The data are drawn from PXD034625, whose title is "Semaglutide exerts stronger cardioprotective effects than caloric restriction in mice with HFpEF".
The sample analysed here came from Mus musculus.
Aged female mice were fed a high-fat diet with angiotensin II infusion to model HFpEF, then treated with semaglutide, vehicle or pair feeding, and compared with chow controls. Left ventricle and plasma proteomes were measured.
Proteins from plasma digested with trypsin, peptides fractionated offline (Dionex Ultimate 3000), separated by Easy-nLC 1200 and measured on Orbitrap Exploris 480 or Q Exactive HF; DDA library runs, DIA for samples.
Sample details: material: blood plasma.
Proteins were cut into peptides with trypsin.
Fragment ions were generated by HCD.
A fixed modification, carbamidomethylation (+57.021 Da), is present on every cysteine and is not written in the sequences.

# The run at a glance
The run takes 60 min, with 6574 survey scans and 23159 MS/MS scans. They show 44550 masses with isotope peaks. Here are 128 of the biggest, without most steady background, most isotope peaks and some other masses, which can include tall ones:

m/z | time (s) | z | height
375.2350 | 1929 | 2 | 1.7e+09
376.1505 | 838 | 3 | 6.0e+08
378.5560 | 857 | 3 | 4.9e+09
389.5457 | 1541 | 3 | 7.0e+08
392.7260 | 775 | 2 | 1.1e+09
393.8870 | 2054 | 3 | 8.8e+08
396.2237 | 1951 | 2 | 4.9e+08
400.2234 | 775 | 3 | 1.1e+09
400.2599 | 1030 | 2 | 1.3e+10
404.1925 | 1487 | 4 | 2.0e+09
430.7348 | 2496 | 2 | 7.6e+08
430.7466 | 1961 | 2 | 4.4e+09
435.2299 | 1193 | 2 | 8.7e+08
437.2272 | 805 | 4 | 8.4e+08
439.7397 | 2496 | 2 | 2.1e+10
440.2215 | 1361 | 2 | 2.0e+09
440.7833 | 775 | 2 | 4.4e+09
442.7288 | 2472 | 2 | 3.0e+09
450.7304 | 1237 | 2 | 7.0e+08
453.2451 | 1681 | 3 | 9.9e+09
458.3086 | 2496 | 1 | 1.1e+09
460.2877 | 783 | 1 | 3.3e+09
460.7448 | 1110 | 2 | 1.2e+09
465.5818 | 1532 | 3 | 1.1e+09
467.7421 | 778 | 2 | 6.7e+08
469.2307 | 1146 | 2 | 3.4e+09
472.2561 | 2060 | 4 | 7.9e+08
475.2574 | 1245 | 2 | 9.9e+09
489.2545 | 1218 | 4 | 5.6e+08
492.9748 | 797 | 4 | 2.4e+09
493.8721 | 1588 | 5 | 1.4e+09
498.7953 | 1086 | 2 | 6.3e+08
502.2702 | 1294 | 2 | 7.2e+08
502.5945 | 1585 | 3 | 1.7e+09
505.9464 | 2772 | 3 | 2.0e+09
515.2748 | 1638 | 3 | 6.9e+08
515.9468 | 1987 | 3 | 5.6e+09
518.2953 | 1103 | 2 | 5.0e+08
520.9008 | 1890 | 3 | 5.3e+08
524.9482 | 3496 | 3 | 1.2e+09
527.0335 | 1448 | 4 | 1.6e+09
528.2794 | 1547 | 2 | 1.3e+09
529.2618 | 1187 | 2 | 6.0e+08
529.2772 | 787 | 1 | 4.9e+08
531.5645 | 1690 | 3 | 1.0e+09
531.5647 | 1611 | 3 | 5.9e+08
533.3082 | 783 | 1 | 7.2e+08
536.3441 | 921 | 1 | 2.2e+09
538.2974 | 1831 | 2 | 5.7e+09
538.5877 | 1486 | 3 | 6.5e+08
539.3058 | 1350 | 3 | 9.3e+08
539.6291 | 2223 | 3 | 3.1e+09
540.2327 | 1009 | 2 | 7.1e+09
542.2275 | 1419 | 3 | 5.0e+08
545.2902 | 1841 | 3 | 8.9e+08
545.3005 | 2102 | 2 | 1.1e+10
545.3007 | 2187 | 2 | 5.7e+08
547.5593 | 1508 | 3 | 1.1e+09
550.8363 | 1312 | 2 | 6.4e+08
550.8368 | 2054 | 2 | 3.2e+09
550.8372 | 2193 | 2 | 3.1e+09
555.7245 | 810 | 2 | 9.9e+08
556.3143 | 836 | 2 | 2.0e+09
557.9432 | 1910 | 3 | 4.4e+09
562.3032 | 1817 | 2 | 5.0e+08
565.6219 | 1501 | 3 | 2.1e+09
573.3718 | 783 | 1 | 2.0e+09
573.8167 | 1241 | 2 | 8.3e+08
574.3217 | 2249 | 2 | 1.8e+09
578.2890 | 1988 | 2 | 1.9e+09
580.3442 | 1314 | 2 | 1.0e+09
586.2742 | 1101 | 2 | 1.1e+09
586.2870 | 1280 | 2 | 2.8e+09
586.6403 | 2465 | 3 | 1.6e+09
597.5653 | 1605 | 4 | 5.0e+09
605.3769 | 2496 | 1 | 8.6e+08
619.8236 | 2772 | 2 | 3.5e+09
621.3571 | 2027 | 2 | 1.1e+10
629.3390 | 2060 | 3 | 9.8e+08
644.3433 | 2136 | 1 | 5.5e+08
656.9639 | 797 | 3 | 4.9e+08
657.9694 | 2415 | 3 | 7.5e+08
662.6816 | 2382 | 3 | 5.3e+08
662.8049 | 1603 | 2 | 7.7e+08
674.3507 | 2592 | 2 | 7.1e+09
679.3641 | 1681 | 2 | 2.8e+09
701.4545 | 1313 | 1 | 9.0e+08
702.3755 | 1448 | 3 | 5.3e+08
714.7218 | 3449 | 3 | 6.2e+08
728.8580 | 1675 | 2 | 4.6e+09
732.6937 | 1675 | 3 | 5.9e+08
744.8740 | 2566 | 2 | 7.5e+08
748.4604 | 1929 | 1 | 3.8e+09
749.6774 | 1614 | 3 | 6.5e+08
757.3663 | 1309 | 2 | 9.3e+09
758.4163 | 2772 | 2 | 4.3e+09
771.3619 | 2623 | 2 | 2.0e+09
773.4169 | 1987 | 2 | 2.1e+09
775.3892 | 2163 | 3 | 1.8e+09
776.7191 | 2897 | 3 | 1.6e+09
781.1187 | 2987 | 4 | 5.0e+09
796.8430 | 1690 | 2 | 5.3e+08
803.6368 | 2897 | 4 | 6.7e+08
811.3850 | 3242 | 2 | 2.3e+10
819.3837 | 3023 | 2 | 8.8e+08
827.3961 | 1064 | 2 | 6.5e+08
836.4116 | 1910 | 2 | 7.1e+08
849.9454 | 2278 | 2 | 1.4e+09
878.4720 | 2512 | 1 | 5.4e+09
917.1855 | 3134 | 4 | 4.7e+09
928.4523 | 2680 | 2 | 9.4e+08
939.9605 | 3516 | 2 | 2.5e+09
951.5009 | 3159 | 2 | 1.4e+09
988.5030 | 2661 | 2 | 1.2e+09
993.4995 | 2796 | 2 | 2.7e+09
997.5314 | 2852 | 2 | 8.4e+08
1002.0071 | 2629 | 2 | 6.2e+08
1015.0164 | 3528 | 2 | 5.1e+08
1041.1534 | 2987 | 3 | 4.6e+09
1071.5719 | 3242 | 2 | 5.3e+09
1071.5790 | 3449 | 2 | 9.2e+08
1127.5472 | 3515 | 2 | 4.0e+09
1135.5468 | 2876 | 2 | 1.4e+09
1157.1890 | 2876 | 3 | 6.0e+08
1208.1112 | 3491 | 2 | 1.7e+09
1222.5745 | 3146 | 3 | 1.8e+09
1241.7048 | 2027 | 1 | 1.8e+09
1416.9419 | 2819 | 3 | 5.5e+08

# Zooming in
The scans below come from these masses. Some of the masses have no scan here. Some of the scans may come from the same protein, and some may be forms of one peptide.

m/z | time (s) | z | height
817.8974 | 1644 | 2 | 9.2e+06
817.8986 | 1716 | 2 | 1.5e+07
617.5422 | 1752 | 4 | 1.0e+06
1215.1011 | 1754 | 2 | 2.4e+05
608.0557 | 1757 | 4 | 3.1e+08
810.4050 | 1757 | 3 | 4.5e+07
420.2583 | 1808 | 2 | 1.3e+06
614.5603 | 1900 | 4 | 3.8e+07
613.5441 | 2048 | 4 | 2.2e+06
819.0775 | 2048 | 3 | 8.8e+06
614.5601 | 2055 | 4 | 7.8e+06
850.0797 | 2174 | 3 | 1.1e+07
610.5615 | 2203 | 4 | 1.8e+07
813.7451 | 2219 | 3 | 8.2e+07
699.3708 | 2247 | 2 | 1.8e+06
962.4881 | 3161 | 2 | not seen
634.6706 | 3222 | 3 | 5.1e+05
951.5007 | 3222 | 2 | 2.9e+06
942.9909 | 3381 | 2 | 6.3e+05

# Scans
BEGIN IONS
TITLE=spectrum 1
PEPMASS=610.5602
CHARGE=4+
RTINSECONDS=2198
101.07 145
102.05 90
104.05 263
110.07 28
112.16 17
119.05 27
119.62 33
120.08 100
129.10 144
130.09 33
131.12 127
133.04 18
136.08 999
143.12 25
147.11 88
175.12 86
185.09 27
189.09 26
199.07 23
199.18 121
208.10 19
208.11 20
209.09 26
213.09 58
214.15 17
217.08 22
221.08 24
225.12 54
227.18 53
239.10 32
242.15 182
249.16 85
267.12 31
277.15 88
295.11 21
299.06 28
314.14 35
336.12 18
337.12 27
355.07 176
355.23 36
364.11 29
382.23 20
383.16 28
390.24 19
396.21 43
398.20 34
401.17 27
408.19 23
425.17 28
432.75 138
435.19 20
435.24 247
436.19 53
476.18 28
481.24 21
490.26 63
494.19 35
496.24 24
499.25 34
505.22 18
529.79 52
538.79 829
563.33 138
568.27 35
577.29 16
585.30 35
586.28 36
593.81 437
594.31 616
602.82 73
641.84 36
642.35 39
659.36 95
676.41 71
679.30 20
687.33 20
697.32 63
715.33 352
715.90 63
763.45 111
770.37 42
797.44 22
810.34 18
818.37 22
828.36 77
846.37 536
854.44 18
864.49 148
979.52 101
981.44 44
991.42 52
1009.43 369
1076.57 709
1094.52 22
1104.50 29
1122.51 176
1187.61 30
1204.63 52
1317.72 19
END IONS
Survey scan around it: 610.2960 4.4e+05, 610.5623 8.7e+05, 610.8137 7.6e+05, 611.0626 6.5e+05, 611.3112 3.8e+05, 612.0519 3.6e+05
Sequence: unidentified

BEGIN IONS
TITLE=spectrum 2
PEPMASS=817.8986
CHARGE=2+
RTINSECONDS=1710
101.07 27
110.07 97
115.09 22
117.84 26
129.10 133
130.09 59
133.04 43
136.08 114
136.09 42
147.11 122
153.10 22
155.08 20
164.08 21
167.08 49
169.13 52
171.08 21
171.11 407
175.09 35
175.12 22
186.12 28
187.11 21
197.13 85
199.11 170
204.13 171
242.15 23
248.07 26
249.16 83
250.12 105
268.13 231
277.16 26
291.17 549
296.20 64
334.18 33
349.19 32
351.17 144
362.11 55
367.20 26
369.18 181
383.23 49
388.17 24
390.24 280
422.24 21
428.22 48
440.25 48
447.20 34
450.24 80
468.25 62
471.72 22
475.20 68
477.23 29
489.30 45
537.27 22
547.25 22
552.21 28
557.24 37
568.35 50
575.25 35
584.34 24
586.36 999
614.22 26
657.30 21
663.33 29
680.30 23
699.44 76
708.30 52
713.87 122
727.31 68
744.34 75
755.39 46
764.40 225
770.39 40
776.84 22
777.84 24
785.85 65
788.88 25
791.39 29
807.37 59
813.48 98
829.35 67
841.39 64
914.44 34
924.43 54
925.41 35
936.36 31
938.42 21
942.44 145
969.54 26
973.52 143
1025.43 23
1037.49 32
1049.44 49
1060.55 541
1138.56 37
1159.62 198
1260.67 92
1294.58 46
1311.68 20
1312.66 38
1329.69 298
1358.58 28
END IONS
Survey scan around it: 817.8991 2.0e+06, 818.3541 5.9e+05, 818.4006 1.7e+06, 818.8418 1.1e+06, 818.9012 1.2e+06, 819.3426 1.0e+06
Sequence: TP(ox)CTVSCNIPVVSGK
Confidence: likely
Peaks accounted for: 129.10 (y1-H2O), 130.09 (y1-NH3), 133.04 (imm. C(cam)), 147.11 (y1), 169.13 (internal PV-CO), 186.12 (y2-H2O), 187.11 (a2), 197.13 (internal PV), 204.13 (y2), 248.07 (internal SC), 291.17 (y3), 296.20 (internal PVV), 362.11 (internal SCN), 383.23 (internal PVVS), 388.17 (internal CNI), 390.24 (y4), 440.25 (internal PVVSG), 475.20 (internal SCNI), 489.30 (y5), 547.25 (a5), 557.24 (b5-H2O), 568.35 (y6-H2O), 575.25 (b5), 586.36 (y6), 699.44 (y7), 813.48 (y8), 936.36 (b8), 973.52 (y9), 1049.44 (b9), 1060.55 (y10), 1159.62 (y11), 1260.67 (y12)

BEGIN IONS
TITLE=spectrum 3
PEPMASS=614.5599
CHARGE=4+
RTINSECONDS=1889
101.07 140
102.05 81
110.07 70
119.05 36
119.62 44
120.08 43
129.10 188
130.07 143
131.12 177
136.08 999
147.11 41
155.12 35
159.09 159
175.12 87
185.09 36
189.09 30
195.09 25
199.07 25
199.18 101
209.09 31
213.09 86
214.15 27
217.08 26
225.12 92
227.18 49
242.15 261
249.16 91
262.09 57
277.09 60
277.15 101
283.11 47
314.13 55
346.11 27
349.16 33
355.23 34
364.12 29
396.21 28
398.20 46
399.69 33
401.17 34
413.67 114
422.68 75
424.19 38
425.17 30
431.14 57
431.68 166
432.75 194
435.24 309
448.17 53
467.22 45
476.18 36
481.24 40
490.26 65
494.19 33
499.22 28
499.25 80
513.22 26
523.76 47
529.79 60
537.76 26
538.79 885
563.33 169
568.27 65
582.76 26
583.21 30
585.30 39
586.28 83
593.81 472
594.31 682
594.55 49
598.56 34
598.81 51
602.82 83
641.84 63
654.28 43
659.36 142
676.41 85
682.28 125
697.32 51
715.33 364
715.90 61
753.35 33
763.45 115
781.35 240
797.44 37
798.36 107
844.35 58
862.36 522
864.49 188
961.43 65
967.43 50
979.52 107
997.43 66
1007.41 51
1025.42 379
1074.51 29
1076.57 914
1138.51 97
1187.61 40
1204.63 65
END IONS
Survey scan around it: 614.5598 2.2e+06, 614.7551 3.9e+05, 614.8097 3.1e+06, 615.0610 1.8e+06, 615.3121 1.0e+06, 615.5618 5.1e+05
Sequence: (+26)-KGGETSEM(ox)YLIQPDTSIKPYR
Confidence: possible
Peaks accounted for: 101.07 (imm. Q), 102.05 (imm. E), 136.08 (imm. Y), 155.12 (b1), 175.12 (y1), 185.09 (internal PD-CO), 189.09 (internal TS), 199.07 (internal SE-H2O), 199.18 (internal LI-CO), 213.09 (internal PD), 214.15 (internal IQ-CO), 217.08 (internal SE), 227.18 (internal LI), 242.15 (internal IQ), 249.16 (internal YL-CO), 277.09 (internal EM(ox)), 277.15 (internal YL), 314.13 (internal PDT), 346.11 (internal SEM(ox)-H2O), 349.16 (b7-H2O 2+), 355.23 (internal LIQ), 364.12 (internal SEM(ox)), 398.20 (b4), 401.17 (internal PDTS), 422.68 (b8-H2O 2+), 424.19 (internal M(ox)YL), 431.68 (b8 2+), 432.75 (y7 2+), 435.24 (y3), 481.24 (b5-H2O), 490.26 (y8 2+), 499.25 (b5), 513.22 (b9 2+), 529.79 (y9-H2O 2+), 538.79 (y9 2+), 563.33 (y4), 568.27 (b6-H2O), 586.28 (b6), 593.81 (y10-H2O 2+), 594.31 (y10-NH3 2+), 598.56 (prec-CH4SO 4+), 598.81 (prec-CH4SO 4+ 13C), 602.82 (y10 2+), 659.36 (y11 2+), 676.41 (y5), 697.32 (b7-H2O), 715.33 (b7), 715.90 (y12 2+), 763.45 (y6), 797.44 (y13 2+), 798.36 (b8-CH4SO), 844.35 (b8-H2O), 862.36 (b8), 864.49 (y7), 961.43 (b9-CH4SO), 979.52 (y8), 997.43 (a9), 1007.41 (b9-H2O), 1025.42 (b9), 1074.51 (b10-CH4SO), 1076.57 (y9), 1138.51 (b10), 1187.61 (y10-NH3), 1204.63 (y10)

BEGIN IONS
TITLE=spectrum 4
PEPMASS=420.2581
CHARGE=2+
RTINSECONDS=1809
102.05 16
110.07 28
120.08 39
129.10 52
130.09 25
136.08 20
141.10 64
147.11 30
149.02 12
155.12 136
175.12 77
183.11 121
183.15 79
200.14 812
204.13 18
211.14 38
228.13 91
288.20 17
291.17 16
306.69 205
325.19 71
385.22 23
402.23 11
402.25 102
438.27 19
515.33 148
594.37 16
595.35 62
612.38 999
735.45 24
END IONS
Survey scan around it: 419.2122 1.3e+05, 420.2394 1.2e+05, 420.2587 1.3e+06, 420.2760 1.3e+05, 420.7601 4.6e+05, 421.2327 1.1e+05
Sequence: NIPLNLR
Confidence: confident
Peaks accounted for: 175.12 (y1), 183.15 (internal IP-CO), 200.14 (a2), 211.14 (internal IP), 228.13 (b2), 288.20 (y2), 306.69 (y5 2+), 325.19 (b3), 385.22 (y3-NH3), 402.25 (y3), 438.27 (b4), 515.33 (y4), 595.35 (y5-NH3), 612.38 (y5)

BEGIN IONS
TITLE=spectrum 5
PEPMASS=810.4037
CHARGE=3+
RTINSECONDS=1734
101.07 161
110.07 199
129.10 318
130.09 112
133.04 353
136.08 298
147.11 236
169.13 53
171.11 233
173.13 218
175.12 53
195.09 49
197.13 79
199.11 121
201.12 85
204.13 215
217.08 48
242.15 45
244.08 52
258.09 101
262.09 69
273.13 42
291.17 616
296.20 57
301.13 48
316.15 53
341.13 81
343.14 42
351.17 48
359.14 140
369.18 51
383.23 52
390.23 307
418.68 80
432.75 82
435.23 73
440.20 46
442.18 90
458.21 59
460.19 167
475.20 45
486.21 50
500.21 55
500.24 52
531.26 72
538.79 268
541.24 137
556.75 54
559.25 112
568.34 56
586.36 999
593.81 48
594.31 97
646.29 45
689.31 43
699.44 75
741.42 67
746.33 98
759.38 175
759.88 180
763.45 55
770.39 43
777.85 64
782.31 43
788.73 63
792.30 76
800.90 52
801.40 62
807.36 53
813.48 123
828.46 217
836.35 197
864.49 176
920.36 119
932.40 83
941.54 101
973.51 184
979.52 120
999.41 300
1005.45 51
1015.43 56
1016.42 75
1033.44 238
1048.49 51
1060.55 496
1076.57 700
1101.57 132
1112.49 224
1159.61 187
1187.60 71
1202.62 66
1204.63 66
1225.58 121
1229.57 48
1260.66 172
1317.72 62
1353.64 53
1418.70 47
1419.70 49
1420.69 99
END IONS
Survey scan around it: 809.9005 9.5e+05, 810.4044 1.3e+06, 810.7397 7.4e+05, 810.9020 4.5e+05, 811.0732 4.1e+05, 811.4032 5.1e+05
Sequence: KGGETSEM(ox)YLIQPDTSIKPYR
Confidence: confident
Peaks accounted for: 101.07 (imm. Q), 136.08 (imm. Y), 175.12 (y1), 418.68 (b8 2+), 432.75 (y7 2+), 435.23 (y3), 500.21 (b9 2+), 538.79 (y9 2+), 556.75 (b10 2+), 593.81 (y10-H2O 2+), 594.31 (y10-NH3 2+), 689.31 (b7), 763.45 (y6), 836.35 (b8), 864.49 (y7), 979.52 (y8), 999.41 (b9), 1048.49 (b10-CH4SO), 1076.57 (y9), 1112.49 (b10), 1187.60 (y10-NH3), 1204.63 (y10), 1225.58 (b11), 1317.72 (y11), 1353.64 (b12)
Likely also present: TPCTVSCNIPVVSGK/2 at m/z 809.90, with 147.11 (y1), 199.11 (b2), 204.13 (y2), 291.17 (y3), 359.14 (b3), 390.23 (y4), 460.19 (b4), 559.25 (b5), 586.36 (y6), 646.29 (b6), 699.44 (y7), 813.48 (y8), 920.36 (b8), 973.51 (y9), 1033.44 (b9), 1060.55 (y10), 1159.61 (y11), 1229.57 (b11), 1260.66 (y12), 1420.69 (y13)

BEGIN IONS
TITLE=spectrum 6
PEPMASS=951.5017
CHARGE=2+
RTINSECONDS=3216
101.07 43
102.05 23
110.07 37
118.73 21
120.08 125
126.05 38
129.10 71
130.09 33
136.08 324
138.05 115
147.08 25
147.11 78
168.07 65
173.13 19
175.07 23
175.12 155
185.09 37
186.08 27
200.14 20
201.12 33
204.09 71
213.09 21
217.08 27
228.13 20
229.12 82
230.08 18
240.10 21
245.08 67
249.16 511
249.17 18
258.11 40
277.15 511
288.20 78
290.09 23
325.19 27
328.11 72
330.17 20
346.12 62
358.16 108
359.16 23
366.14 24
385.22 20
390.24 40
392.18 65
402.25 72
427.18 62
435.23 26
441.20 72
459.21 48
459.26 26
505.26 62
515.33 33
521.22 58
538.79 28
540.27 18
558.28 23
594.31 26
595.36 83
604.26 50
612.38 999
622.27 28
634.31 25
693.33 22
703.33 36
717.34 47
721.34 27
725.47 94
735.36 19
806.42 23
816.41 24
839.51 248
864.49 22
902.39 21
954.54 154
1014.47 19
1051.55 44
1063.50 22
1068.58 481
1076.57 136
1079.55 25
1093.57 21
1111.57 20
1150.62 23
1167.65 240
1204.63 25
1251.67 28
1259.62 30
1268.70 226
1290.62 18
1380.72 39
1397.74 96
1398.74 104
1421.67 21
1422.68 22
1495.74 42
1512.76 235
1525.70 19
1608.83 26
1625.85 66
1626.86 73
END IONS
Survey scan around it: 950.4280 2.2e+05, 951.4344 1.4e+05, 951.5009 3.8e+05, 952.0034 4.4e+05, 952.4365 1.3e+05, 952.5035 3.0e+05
Relative to scan 4, the neutral mass is about 1062.49 Da heavier. Recurring here: scan 4's y1, y2, y3, y4 and y5. Shifted by that mass: scan 4's b2 to 1290.62 (b11 here).
Sequence: LYIDETVNDNIPLNLR
Confidence: confident
Peaks accounted for: 102.05 (imm. E), 136.08 (imm. Y), 173.13 (internal TV-CO), 175.12 (y1), 200.14 (internal NI-CO), 201.12 (internal TV), 217.08 (internal DE-CO), 228.13 (internal NI), 229.12 (internal ID), 230.08 (internal ND), 245.08 (internal DE), 249.16 (a2), 277.15 (b2), 288.20 (y2), 325.19 (internal NIP), 328.11 (internal DET-H2O), 330.17 (internal ETV), 346.12 (internal DET), 358.16 (internal IDE), 385.22 (y3-NH3), 390.24 (b3), 392.18 (internal YID), 402.25 (y3), 459.21 (internal IDET), 505.26 (b4), 515.33 (y4), 521.22 (internal YIDE), 595.36 (y5-NH3), 612.38 (y5), 634.31 (b5), 717.34 (b6-H2O), 725.47 (y6), 735.36 (b6), 816.41 (b7-H2O), 839.51 (y7), 954.54 (y8), 1051.55 (y9-NH3), 1063.50 (b9), 1068.58 (y9), 1150.62 (y10-NH3), 1167.65 (y10), 1251.67 (y11-NH3), 1268.70 (y11), 1290.62 (b11), 1380.72 (y12-NH3), 1397.74 (y12), 1398.74 (y12 13C), 1495.74 (y13-NH3), 1512.76 (y13), 1608.83 (y14-NH3), 1625.85 (y14), 1626.86 (y14 13C)

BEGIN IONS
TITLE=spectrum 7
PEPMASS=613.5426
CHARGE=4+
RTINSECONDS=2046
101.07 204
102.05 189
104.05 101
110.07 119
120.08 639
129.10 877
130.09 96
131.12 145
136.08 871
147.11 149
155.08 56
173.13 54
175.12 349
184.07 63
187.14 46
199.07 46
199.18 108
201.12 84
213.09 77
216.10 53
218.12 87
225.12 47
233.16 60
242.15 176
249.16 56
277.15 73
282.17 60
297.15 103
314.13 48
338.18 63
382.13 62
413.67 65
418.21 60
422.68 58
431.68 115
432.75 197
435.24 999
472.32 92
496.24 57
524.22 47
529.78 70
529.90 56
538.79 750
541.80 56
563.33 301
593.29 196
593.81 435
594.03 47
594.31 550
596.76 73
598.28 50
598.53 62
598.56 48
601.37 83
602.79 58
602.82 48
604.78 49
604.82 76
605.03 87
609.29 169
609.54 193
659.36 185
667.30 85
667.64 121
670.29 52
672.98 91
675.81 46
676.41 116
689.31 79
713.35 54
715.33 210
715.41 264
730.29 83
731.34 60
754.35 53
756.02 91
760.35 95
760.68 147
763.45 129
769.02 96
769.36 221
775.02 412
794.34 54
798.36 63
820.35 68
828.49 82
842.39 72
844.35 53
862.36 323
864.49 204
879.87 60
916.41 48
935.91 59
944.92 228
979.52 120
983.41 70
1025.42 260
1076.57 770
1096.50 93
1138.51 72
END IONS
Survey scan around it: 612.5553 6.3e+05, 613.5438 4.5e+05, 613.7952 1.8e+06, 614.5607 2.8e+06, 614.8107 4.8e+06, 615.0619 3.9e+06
Sequence: none found

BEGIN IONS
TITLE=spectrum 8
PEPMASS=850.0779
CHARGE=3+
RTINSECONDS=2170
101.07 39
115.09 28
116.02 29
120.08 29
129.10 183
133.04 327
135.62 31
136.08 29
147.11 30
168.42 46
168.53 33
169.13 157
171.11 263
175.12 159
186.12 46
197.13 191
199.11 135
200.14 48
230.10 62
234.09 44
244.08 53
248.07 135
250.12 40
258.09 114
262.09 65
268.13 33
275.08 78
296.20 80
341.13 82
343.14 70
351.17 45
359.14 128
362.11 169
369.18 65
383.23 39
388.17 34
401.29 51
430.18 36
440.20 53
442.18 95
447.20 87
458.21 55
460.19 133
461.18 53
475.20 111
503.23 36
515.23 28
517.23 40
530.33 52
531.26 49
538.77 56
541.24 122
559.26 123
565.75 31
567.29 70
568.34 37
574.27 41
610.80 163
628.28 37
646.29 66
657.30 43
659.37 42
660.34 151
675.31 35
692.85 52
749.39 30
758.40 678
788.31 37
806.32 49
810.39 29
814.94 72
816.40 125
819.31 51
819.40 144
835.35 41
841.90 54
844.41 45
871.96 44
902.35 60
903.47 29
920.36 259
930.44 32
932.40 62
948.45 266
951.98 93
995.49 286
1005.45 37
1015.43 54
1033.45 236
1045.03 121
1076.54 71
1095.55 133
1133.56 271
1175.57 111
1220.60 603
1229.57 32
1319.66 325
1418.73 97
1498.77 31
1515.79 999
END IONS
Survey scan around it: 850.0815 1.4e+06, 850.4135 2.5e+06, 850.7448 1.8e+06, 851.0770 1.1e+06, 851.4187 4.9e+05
Sequence: TPCTVSCNIPVVSGKECEEIIR
Confidence: probable
Peaks accounted for: 133.04 (imm. C(cam)), 169.13 (internal PV-CO), 171.11 (a2), 175.12 (y1), 186.12 (internal GK), 197.13 (internal PV), 199.11 (b2), 230.10 (internal PC-CO), 234.09 (internal CT-CO), 244.08 (internal CT-H2O), 248.07 (internal SC), 258.09 (internal PC), 262.09 (internal CT), 275.08 (internal CN), 296.20 (internal PVV), 341.13 (b3-H2O), 359.14 (b3), 362.11 (internal SCN), 383.23 (internal PVVS), 388.17 (internal CNI), 401.29 (y3), 442.18 (b4-H2O), 458.21 (internal PCTV), 460.19 (b4), 461.18 (internal VSCN), 475.20 (internal SCNI), 530.33 (y4), 531.26 (a5), 538.77 (y8 2+), 541.24 (b5-H2O), 559.26 (b5), 567.29 (y9 2+), 568.34 (internal PVVSGK), 610.80 (y10 2+), 628.28 (b6-H2O), 646.29 (b6), 659.37 (y5), 660.34 (y11 2+), 749.39 (y13-H2O 2+), 758.40 (y13 2+), 788.31 (b7-H2O), 806.32 (b7), 814.94 (y14 2+), 816.40 (y21 3+), 819.40 (y6), 844.41 (prec-NH3 3+), 871.96 (y15 2+), 902.35 (b8-H2O), 920.36 (b8), 930.44 (y7-H2O), 948.45 (y7), 951.98 (y16 2+), 995.49 (y17 2+), 1005.45 (a9), 1015.43 (b9-H2O), 1033.45 (b9), 1045.03 (y18 2+), 1076.54 (y8), 1095.55 (y19 2+), 1133.56 (y9), 1175.57 (y20 2+), 1220.60 (y10), 1229.57 (b11), 1319.66 (y11), 1418.73 (y12), 1498.77 (y13-NH3), 1515.79 (y13)

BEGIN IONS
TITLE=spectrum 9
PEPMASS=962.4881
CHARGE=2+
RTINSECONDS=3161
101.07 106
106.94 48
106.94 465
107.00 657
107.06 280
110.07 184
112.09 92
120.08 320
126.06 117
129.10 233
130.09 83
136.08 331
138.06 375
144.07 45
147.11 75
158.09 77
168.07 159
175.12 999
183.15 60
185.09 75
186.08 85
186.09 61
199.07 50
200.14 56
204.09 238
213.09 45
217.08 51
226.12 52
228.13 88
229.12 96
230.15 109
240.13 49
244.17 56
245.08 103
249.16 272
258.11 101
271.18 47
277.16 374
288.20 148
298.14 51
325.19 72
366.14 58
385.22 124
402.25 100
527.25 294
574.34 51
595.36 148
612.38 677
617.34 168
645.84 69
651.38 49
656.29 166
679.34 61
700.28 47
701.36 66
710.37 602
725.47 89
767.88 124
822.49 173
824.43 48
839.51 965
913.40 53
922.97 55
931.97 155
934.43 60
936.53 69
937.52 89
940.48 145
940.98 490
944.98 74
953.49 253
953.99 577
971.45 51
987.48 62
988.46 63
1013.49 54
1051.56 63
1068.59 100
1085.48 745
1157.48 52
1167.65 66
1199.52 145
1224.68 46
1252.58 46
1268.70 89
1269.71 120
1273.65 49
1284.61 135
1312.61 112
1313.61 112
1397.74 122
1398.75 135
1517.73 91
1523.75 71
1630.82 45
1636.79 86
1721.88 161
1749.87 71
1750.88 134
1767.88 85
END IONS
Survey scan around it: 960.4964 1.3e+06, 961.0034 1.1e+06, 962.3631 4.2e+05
Compared with scan 6, the neutral mass is about 21.97 Da heavier. The peaks in common include that scan's y3, y5, y6, y7, y9, y10, y11 and y12. Moved by the same mass: that scan's b4 to 527.25, b5 to 656.29, b9 to 1085.48, b11 to 1312.61.
Sequence: LYIDETVNDNIPLNLR + a sodium ion in place of a proton (+21.982 Da) (site open)
Confidence: probable
Peaks accounted for: 112.09 (imm. R-NH3), 136.08 (imm. Y), 158.09 (y1-NH3), 175.12 (y1), 200.14 (internal NI-CO), 228.13 (internal NI), 249.16 (a2), 271.18 (y2-NH3), 277.16 (b2), 288.20 (y2), 325.19 (internal NIP), 385.22 (y3-NH3), 402.25 (y3), 527.25 (b4), 595.36 (y5-NH3), 612.38 (y5), 656.29 (b5), 725.47 (y6), 767.88 (y13 2+), 822.49 (y7-NH3), 824.43 (y14 2+), 839.51 (y7), 936.53 (y8-H2O), 937.52 (y8-NH3), 953.49 (prec-H2O 2+), 953.99 (prec-NH3 2+), 1051.56 (y9-NH3), 1068.59 (y9), 1085.48 (b9), 1167.65 (y10), 1199.52 (b10), 1268.70 (y11), 1269.71 (y11 13C), 1284.61 (a11), 1312.61 (b11), 1313.61 (b11 13C), 1397.74 (y12), 1398.75 (y12 13C), 1517.73 (y13-NH3), 1630.82 (y14-NH3), 1636.79 (b14), 1721.88 (a15), 1749.87 (b15), 1750.88 (b15 13C)

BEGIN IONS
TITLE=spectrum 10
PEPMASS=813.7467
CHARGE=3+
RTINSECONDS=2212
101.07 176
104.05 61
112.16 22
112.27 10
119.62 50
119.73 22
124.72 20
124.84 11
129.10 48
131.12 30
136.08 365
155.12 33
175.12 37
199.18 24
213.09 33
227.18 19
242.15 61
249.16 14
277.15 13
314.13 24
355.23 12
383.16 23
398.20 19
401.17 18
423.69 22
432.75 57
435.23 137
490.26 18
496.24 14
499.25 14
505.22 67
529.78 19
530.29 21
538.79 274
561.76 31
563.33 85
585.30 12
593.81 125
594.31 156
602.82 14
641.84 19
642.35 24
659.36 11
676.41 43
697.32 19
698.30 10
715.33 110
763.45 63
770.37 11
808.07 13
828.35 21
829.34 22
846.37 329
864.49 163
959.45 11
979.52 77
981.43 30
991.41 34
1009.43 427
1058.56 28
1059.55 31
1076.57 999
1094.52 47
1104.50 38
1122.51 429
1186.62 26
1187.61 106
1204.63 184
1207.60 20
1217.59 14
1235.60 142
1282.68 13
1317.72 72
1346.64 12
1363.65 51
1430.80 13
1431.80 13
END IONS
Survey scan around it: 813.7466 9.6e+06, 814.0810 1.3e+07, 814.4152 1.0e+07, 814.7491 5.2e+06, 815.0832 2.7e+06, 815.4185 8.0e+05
Relative to scan 5, this peptide measures about 10.03 Da heavier. Shared peaks include that scan's y6, y7, y7 2+, y8, y9, y9 2+, y10 and y11. Moved by the same mass, divided by the ion's charge: scan 5's b8 to 846.37, b8 2+ to 423.69, b9 to 1009.43, b9 2+ to 505.22, b10 to 1122.51.
Sequence: (+26)-KGGETSEMYLIQPDTSIKPYR
Confidence: possible
Peaks accounted for: 101.07 (imm. Q), 104.05 (imm. M), 136.08 (imm. Y), 155.12 (b1), 175.12 (y1), 199.18 (internal LI-CO), 213.09 (internal PD), 227.18 (internal LI), 242.15 (internal IQ), 249.16 (internal YL-CO), 277.15 (internal YL), 314.13 (internal PDT), 355.23 (internal LIQ), 398.20 (b4), 401.17 (internal PDTS), 423.69 (b8 2+), 432.75 (y7 2+), 435.23 (y3), 490.26 (y8 2+), 499.25 (b5), 505.22 (b9 2+), 529.78 (y9-H2O 2+), 530.29 (y9-H2O 2+ 13C), 538.79 (y9 2+), 561.76 (b10 2+), 563.33 (y4), 593.81 (y10-H2O 2+), 594.31 (y10-NH3 2+), 602.82 (y10 2+), 642.35 (internal PDTSIK), 659.36 (y11 2+), 676.41 (y5), 697.32 (b7-H2O), 698.30 (b7-NH3), 715.33 (b7), 763.45 (y6), 808.07 (prec-NH3 3+), 828.35 (b8-H2O), 829.34 (b8-NH3), 846.37 (b8), 864.49 (y7), 979.52 (y8), 981.43 (a9), 991.41 (b9-H2O), 1009.43 (b9), 1058.56 (y9-H2O), 1059.55 (y9-NH3), 1076.57 (y9), 1094.52 (a10), 1104.50 (b10-H2O), 1122.51 (b10), 1186.62 (y10-H2O), 1187.61 (y10-NH3), 1204.63 (y10), 1207.60 (a11), 1217.59 (b11-H2O), 1235.60 (b11), 1317.72 (y11), 1346.64 (b12-NH3), 1363.65 (b12), 1430.80 (y12), 1431.80 (y12 13C)

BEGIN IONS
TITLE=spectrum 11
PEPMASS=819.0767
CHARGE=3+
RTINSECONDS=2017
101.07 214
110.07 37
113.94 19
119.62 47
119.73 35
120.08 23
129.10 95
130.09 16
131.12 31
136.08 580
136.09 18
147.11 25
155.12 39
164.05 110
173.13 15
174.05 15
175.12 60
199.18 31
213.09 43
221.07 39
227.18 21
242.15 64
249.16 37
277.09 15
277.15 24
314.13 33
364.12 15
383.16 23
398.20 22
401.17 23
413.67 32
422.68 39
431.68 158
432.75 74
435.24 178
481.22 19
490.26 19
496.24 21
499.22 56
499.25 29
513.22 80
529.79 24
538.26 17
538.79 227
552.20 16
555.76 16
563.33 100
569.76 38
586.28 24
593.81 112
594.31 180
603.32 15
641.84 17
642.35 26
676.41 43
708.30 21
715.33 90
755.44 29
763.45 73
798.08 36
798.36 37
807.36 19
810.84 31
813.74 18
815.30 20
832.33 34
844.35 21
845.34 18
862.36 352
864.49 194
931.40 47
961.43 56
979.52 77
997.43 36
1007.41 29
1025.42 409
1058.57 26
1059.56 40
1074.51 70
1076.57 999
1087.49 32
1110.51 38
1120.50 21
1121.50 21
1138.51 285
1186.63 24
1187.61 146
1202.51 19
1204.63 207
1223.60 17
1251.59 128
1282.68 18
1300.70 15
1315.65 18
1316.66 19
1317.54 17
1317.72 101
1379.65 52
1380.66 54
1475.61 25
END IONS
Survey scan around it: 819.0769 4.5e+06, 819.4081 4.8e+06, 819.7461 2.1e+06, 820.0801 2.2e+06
Relative to scan 5, the neutral mass is about 26.02 Da heavier. Recurring here: that scan's y6, y7, y7 2+, y8, y9, y9 2+, y10 and y11. Moved by the same mass, divided by the ion's charge: that scan's b7 to 715.33, b8 to 862.36, b8 2+ to 431.68, b9 to 1025.42, b9 2+ to 513.22.
Sequence: (+26)-KGGETSEM(ox)YLIQPDTSIKPYR
Confidence: possible
Peaks accounted for: 101.07 (imm. Q), 136.08 (imm. Y), 155.12 (b1), 175.12 (y1), 199.18 (internal LI-CO), 213.09 (internal PD), 227.18 (internal LI), 242.15 (internal IQ), 249.16 (internal YL-CO), 277.09 (internal EM(ox)), 277.15 (internal YL), 314.13 (internal PDT), 364.12 (internal SEM(ox)), 398.20 (b4), 401.17 (internal PDTS), 422.68 (b8-H2O 2+), 431.68 (b8 2+), 432.75 (y7 2+), 435.24 (y3), 490.26 (y8 2+), 499.25 (b5), 513.22 (b9 2+), 529.79 (y9-H2O 2+), 538.79 (y9 2+), 563.33 (y4), 569.76 (b10 2+), 586.28 (b6), 593.81 (y10-H2O 2+), 594.31 (y10-NH3 2+), 642.35 (internal PDTSIK), 676.41 (y5), 715.33 (b7), 763.45 (y6), 798.36 (b8-CH4SO), 844.35 (b8-H2O), 845.34 (b8-NH3), 862.36 (b8), 864.49 (y7), 961.43 (b9-CH4SO), 979.52 (y8), 997.43 (a9), 1007.41 (b9-H2O), 1025.42 (b9), 1058.57 (y9-H2O), 1074.51 (b10-CH4SO), 1076.57 (y9), 1110.51 (a10), 1120.50 (b10-H2O), 1121.50 (b10-H2O 13C), 1138.51 (b10), 1186.63 (y10-H2O), 1187.61 (y10-NH3), 1204.63 (y10), 1223.60 (a11), 1251.59 (b11), 1300.70 (y11-NH3), 1315.65 (b12-CH4SO), 1316.66 (b12-CH4SO 13C), 1317.72 (y11), 1379.65 (b12), 1380.66 (b12 13C)

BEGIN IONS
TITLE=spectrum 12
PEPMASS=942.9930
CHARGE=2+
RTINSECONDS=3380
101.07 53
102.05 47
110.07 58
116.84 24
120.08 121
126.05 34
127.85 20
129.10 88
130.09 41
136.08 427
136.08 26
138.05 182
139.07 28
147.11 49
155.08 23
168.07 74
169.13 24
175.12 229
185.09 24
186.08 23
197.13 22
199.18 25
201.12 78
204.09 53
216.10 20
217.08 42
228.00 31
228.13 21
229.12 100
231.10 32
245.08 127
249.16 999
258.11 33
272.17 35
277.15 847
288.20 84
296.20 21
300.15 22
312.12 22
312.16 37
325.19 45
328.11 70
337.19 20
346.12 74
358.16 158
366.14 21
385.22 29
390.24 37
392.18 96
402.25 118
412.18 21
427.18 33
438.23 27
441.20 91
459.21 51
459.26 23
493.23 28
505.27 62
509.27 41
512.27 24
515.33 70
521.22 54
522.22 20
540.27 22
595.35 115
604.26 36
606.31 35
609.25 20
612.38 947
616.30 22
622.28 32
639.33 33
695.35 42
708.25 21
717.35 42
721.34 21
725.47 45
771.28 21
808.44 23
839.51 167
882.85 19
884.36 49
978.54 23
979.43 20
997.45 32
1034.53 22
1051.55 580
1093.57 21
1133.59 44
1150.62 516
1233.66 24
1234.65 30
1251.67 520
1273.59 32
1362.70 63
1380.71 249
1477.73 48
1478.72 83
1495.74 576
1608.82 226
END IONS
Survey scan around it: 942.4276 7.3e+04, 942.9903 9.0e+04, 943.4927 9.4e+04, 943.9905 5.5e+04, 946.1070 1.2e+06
Against scan 6, the neutral mass is about 17.02 Da lighter. Shared peaks include scan 6's b4, y1, y2, y3, y4, y5, y6 and y7. Shifted by that mass: scan 6's b11 to 1273.59, y9 to 1051.55, y10 to 1150.62, y11 to 1251.67, y12 to 1380.71.
Sequence: LYIDETVN(-nh3)DNIPLNLR
Confidence: likely
Peaks accounted for: 102.05 (imm. E), 136.08 (imm. Y), 175.12 (y1), 201.12 (internal TV), 217.08 (internal DE-CO), 228.13 (internal NI), 229.12 (internal ID), 231.10 (internal ET), 245.08 (internal DE), 249.16 (a2), 277.15 (b2), 288.20 (y2), 312.12 (internal VN(-nh3)D), 325.19 (internal NIP), 328.11 (internal DET-H2O), 346.12 (internal DET), 358.16 (internal IDE), 385.22 (y3-NH3), 390.24 (b3), 392.18 (internal YID), 402.25 (y3), 427.18 (internal ETVN(-nh3)), 459.21 (internal IDET), 505.27 (b4), 515.33 (y4), 521.22 (internal YIDE), 595.35 (y5-NH3), 612.38 (y5), 616.30 (b5-H2O), 717.35 (b6-H2O), 725.47 (y6), 839.51 (y7), 1034.53 (y9-NH3), 1051.55 (y9), 1133.59 (y10-NH3), 1150.62 (y10), 1233.66 (y11-H2O), 1251.67 (y11), 1273.59 (b11), 1362.70 (y12-H2O), 1380.71 (y12), 1477.73 (y13-H2O), 1478.72 (y13-NH3), 1495.74 (y13), 1608.82 (y14)

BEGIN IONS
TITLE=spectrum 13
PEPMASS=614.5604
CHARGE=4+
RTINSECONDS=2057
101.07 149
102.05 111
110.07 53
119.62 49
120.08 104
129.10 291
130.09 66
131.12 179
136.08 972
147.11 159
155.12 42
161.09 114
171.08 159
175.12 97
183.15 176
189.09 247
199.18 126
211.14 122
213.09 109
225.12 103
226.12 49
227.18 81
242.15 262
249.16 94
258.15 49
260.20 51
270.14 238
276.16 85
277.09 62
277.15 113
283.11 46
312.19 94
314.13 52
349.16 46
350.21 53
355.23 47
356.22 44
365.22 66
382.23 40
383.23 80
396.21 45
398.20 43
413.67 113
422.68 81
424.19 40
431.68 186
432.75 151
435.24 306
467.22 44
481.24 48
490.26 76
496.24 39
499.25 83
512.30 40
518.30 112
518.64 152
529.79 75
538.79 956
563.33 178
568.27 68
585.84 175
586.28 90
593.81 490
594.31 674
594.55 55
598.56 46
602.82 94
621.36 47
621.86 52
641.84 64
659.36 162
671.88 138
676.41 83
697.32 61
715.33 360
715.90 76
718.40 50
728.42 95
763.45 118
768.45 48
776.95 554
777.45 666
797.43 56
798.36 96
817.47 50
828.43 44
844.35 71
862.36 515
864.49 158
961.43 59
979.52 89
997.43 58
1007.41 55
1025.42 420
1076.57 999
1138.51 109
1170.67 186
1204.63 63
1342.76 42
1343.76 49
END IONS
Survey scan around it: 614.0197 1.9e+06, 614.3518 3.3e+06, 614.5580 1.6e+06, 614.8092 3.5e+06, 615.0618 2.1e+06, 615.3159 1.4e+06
Sequence: (+26)-KGGETSEM(ox)YLIQPDTSIKPYR
Confidence: unlikely
Peaks accounted for: 101.07 (imm. Q), 102.05 (imm. E), 136.08 (imm. Y), 155.12 (b1), 161.09 (internal TS-CO), 171.08 (internal TS-H2O), 175.12 (y1), 189.09 (internal TS), 199.18 (internal LI-CO), 213.09 (internal PD), 226.12 (internal QP), 227.18 (internal LI), 242.15 (internal IQ), 249.16 (internal YL-CO), 277.09 (internal EM(ox)), 277.15 (internal YL), 314.13 (internal PDT), 349.16 (b7-H2O 2+), 355.23 (internal LIQ), 382.23 (y6 2+), 398.20 (b4), 422.68 (b8-H2O 2+), 424.19 (internal M(ox)YL), 431.68 (b8 2+), 432.75 (y7 2+), 435.24 (y3), 481.24 (b5-H2O), 490.26 (y8 2+), 499.25 (b5), 529.79 (y9-H2O 2+), 538.79 (y9 2+), 563.33 (y4), 568.27 (b6-H2O), 586.28 (b6), 593.81 (y10-H2O 2+), 594.31 (y10-NH3 2+), 598.56 (prec-CH4SO 4+), 602.82 (y10 2+), 659.36 (y11 2+), 676.41 (y5), 697.32 (b7-H2O), 715.33 (b7), 715.90 (y12 2+), 763.45 (y6), 797.43 (y13 2+), 798.36 (b8-CH4SO), 844.35 (b8-H2O), 862.36 (b8), 864.49 (y7), 961.43 (b9-CH4SO), 979.52 (y8), 997.43 (a9), 1007.41 (b9-H2O), 1025.42 (b9), 1076.57 (y9), 1138.51 (b10), 1204.63 (y10)

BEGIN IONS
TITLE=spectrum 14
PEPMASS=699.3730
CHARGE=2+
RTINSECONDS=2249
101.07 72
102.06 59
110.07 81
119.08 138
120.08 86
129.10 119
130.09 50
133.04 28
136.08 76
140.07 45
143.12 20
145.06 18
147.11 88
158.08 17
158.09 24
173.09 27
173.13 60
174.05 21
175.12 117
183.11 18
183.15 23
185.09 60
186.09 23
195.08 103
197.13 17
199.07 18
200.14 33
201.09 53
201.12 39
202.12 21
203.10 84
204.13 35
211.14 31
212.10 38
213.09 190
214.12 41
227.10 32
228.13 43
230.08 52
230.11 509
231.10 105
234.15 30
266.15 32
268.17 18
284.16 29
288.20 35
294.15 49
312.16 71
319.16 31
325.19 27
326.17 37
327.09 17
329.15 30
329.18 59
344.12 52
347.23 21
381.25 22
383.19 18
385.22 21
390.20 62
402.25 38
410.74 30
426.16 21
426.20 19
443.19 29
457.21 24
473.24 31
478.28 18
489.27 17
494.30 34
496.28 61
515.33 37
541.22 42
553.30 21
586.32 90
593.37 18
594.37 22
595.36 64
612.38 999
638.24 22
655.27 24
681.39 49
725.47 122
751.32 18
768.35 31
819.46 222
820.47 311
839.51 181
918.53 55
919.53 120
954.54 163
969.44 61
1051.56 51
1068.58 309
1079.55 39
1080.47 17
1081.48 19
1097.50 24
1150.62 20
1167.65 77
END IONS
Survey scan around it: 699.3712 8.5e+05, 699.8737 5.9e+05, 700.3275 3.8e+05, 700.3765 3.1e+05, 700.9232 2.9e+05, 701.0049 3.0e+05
Against scan 6, this peptide measures about 504.26 Da lighter. Recurring here: scan 6's y3, y4, y5, y6, y7, y8, y9 and y10. Shifted by that mass: that scan's b6 to 231.10 (b2 here).
Sequence: ETVNDNIPLNLR
Confidence: confident
Peaks accounted for: 102.06 (a1), 158.09 (y1-NH3), 173.13 (internal TV-CO), 175.12 (y1), 183.11 (internal TV-H2O), 183.15 (internal IP-CO), 200.14 (internal NI-CO), 201.12 (internal TV), 203.10 (a2), 211.14 (internal IP), 213.09 (b2-H2O), 214.12 (internal VN), 228.13 (internal NI), 230.08 (internal ND), 231.10 (b2), 288.20 (y2), 312.16 (b3-H2O), 325.19 (internal NIP), 329.15 (internal VND), 344.12 (internal NDN), 385.22 (y3-NH3), 402.25 (y3), 426.20 (b4-H2O), 443.19 (internal VNDN), 457.21 (internal NDNI), 515.33 (y4), 541.22 (b5-H2O), 595.36 (y5-NH3), 612.38 (y5), 655.27 (b6-H2O), 725.47 (y6), 768.35 (b7-H2O), 839.51 (y7), 954.54 (y8), 1051.56 (y9-NH3), 1068.58 (y9), 1150.62 (y10-NH3), 1167.65 (y10)

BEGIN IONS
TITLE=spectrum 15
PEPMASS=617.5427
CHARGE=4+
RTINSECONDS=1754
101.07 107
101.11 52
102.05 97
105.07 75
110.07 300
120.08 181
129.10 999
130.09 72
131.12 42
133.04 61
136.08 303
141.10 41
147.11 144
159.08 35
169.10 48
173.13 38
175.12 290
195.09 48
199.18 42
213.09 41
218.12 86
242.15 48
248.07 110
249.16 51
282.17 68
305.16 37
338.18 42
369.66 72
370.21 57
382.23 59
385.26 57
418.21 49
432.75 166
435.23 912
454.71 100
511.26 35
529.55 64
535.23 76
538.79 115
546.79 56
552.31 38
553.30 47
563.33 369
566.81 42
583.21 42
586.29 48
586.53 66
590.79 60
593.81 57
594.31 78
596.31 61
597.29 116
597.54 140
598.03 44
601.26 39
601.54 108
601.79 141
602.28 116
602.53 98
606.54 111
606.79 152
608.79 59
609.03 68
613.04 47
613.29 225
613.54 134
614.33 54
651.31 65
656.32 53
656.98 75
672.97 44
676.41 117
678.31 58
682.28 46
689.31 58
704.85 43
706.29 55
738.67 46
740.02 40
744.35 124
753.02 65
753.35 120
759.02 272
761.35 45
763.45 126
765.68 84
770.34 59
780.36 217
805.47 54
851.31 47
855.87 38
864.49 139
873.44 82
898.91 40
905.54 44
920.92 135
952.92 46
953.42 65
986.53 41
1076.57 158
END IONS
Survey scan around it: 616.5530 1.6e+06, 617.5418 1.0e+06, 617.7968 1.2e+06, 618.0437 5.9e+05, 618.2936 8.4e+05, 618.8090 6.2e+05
Sequence: no reliable match

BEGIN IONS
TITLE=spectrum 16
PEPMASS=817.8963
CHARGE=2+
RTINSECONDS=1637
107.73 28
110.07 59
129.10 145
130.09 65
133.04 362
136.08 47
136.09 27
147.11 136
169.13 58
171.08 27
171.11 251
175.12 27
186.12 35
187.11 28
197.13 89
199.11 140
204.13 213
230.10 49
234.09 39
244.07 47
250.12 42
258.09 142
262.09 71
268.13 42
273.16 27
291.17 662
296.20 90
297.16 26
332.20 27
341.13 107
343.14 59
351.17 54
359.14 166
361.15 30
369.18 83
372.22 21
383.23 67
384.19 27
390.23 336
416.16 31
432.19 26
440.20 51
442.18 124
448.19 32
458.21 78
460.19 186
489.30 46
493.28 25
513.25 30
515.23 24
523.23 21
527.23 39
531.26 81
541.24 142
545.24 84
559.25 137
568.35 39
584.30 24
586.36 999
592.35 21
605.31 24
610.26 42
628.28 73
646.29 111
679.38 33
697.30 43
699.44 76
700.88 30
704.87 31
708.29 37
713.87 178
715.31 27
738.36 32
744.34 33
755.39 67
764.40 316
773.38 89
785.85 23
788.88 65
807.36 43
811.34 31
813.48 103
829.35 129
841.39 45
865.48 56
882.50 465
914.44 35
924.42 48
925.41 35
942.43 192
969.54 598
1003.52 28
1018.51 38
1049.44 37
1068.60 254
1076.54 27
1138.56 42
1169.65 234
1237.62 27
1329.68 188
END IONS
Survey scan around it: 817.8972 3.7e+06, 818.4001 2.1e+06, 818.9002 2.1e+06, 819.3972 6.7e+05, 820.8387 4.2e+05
Sequence: no reliable match

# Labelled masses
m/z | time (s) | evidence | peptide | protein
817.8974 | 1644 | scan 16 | not assigned | -
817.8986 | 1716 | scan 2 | TP(ox)CTVSCNIPVVSGK (uncertain) | Fgb, if the peptide is right
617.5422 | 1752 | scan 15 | not assigned | -
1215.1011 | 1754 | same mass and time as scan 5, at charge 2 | KGGETSEM(ox)YLIQPDTSIKPYR | Fgb
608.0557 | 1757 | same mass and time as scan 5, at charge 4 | KGGETSEM(ox)YLIQPDTSIKPYR | Fgb
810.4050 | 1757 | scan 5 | KGGETSEM(ox)YLIQPDTSIKPYR | Fgb
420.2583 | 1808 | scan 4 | NIPLNLR | Fgb
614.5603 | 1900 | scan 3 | (+26)-KGGETSEM(ox)YLIQPDTSIKPYR (uncertain) | Fgb, if the peptide is right
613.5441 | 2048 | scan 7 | not assigned | -
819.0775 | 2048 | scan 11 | (+26)-KGGETSEM(ox)YLIQPDTSIKPYR (uncertain) | Fgb, if the peptide is right
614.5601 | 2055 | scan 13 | (+26)-KGGETSEM(ox)YLIQPDTSIKPYR (only a guess) | Fgb, if the peptide is right
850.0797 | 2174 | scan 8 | TPCTVSCNIPVVSGKECEEIIR | Fgb
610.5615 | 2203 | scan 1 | not assigned | -
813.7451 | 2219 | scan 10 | (+26)-KGGETSEMYLIQPDTSIKPYR (uncertain) | Fgb, if the peptide is right
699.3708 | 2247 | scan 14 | ETVNDNIPLNLR | Fgb
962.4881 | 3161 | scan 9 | LYIDETVNDNIPLNLR with a sodium ion in place of a proton (+21.982 Da); the site is not settled | Fgb
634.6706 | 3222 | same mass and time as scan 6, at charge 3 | LYIDETVNDNIPLNLR | Fgb
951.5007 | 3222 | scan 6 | LYIDETVNDNIPLNLR | Fgb
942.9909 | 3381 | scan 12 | LYIDETVN(-nh3)DNIPLNLR (uncertain) | Fgb, if the peptide is right

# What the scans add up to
- Scans 4, 5, 6, 8, 9 and 14: 5 peptides of Fibrinogen beta chain (Fgb, Q8K0E8). These scans cover residues 171-186 and 215-257 of its 481 residues. Scans 2, 3, 10, 11, 12 and 13 may belong here too.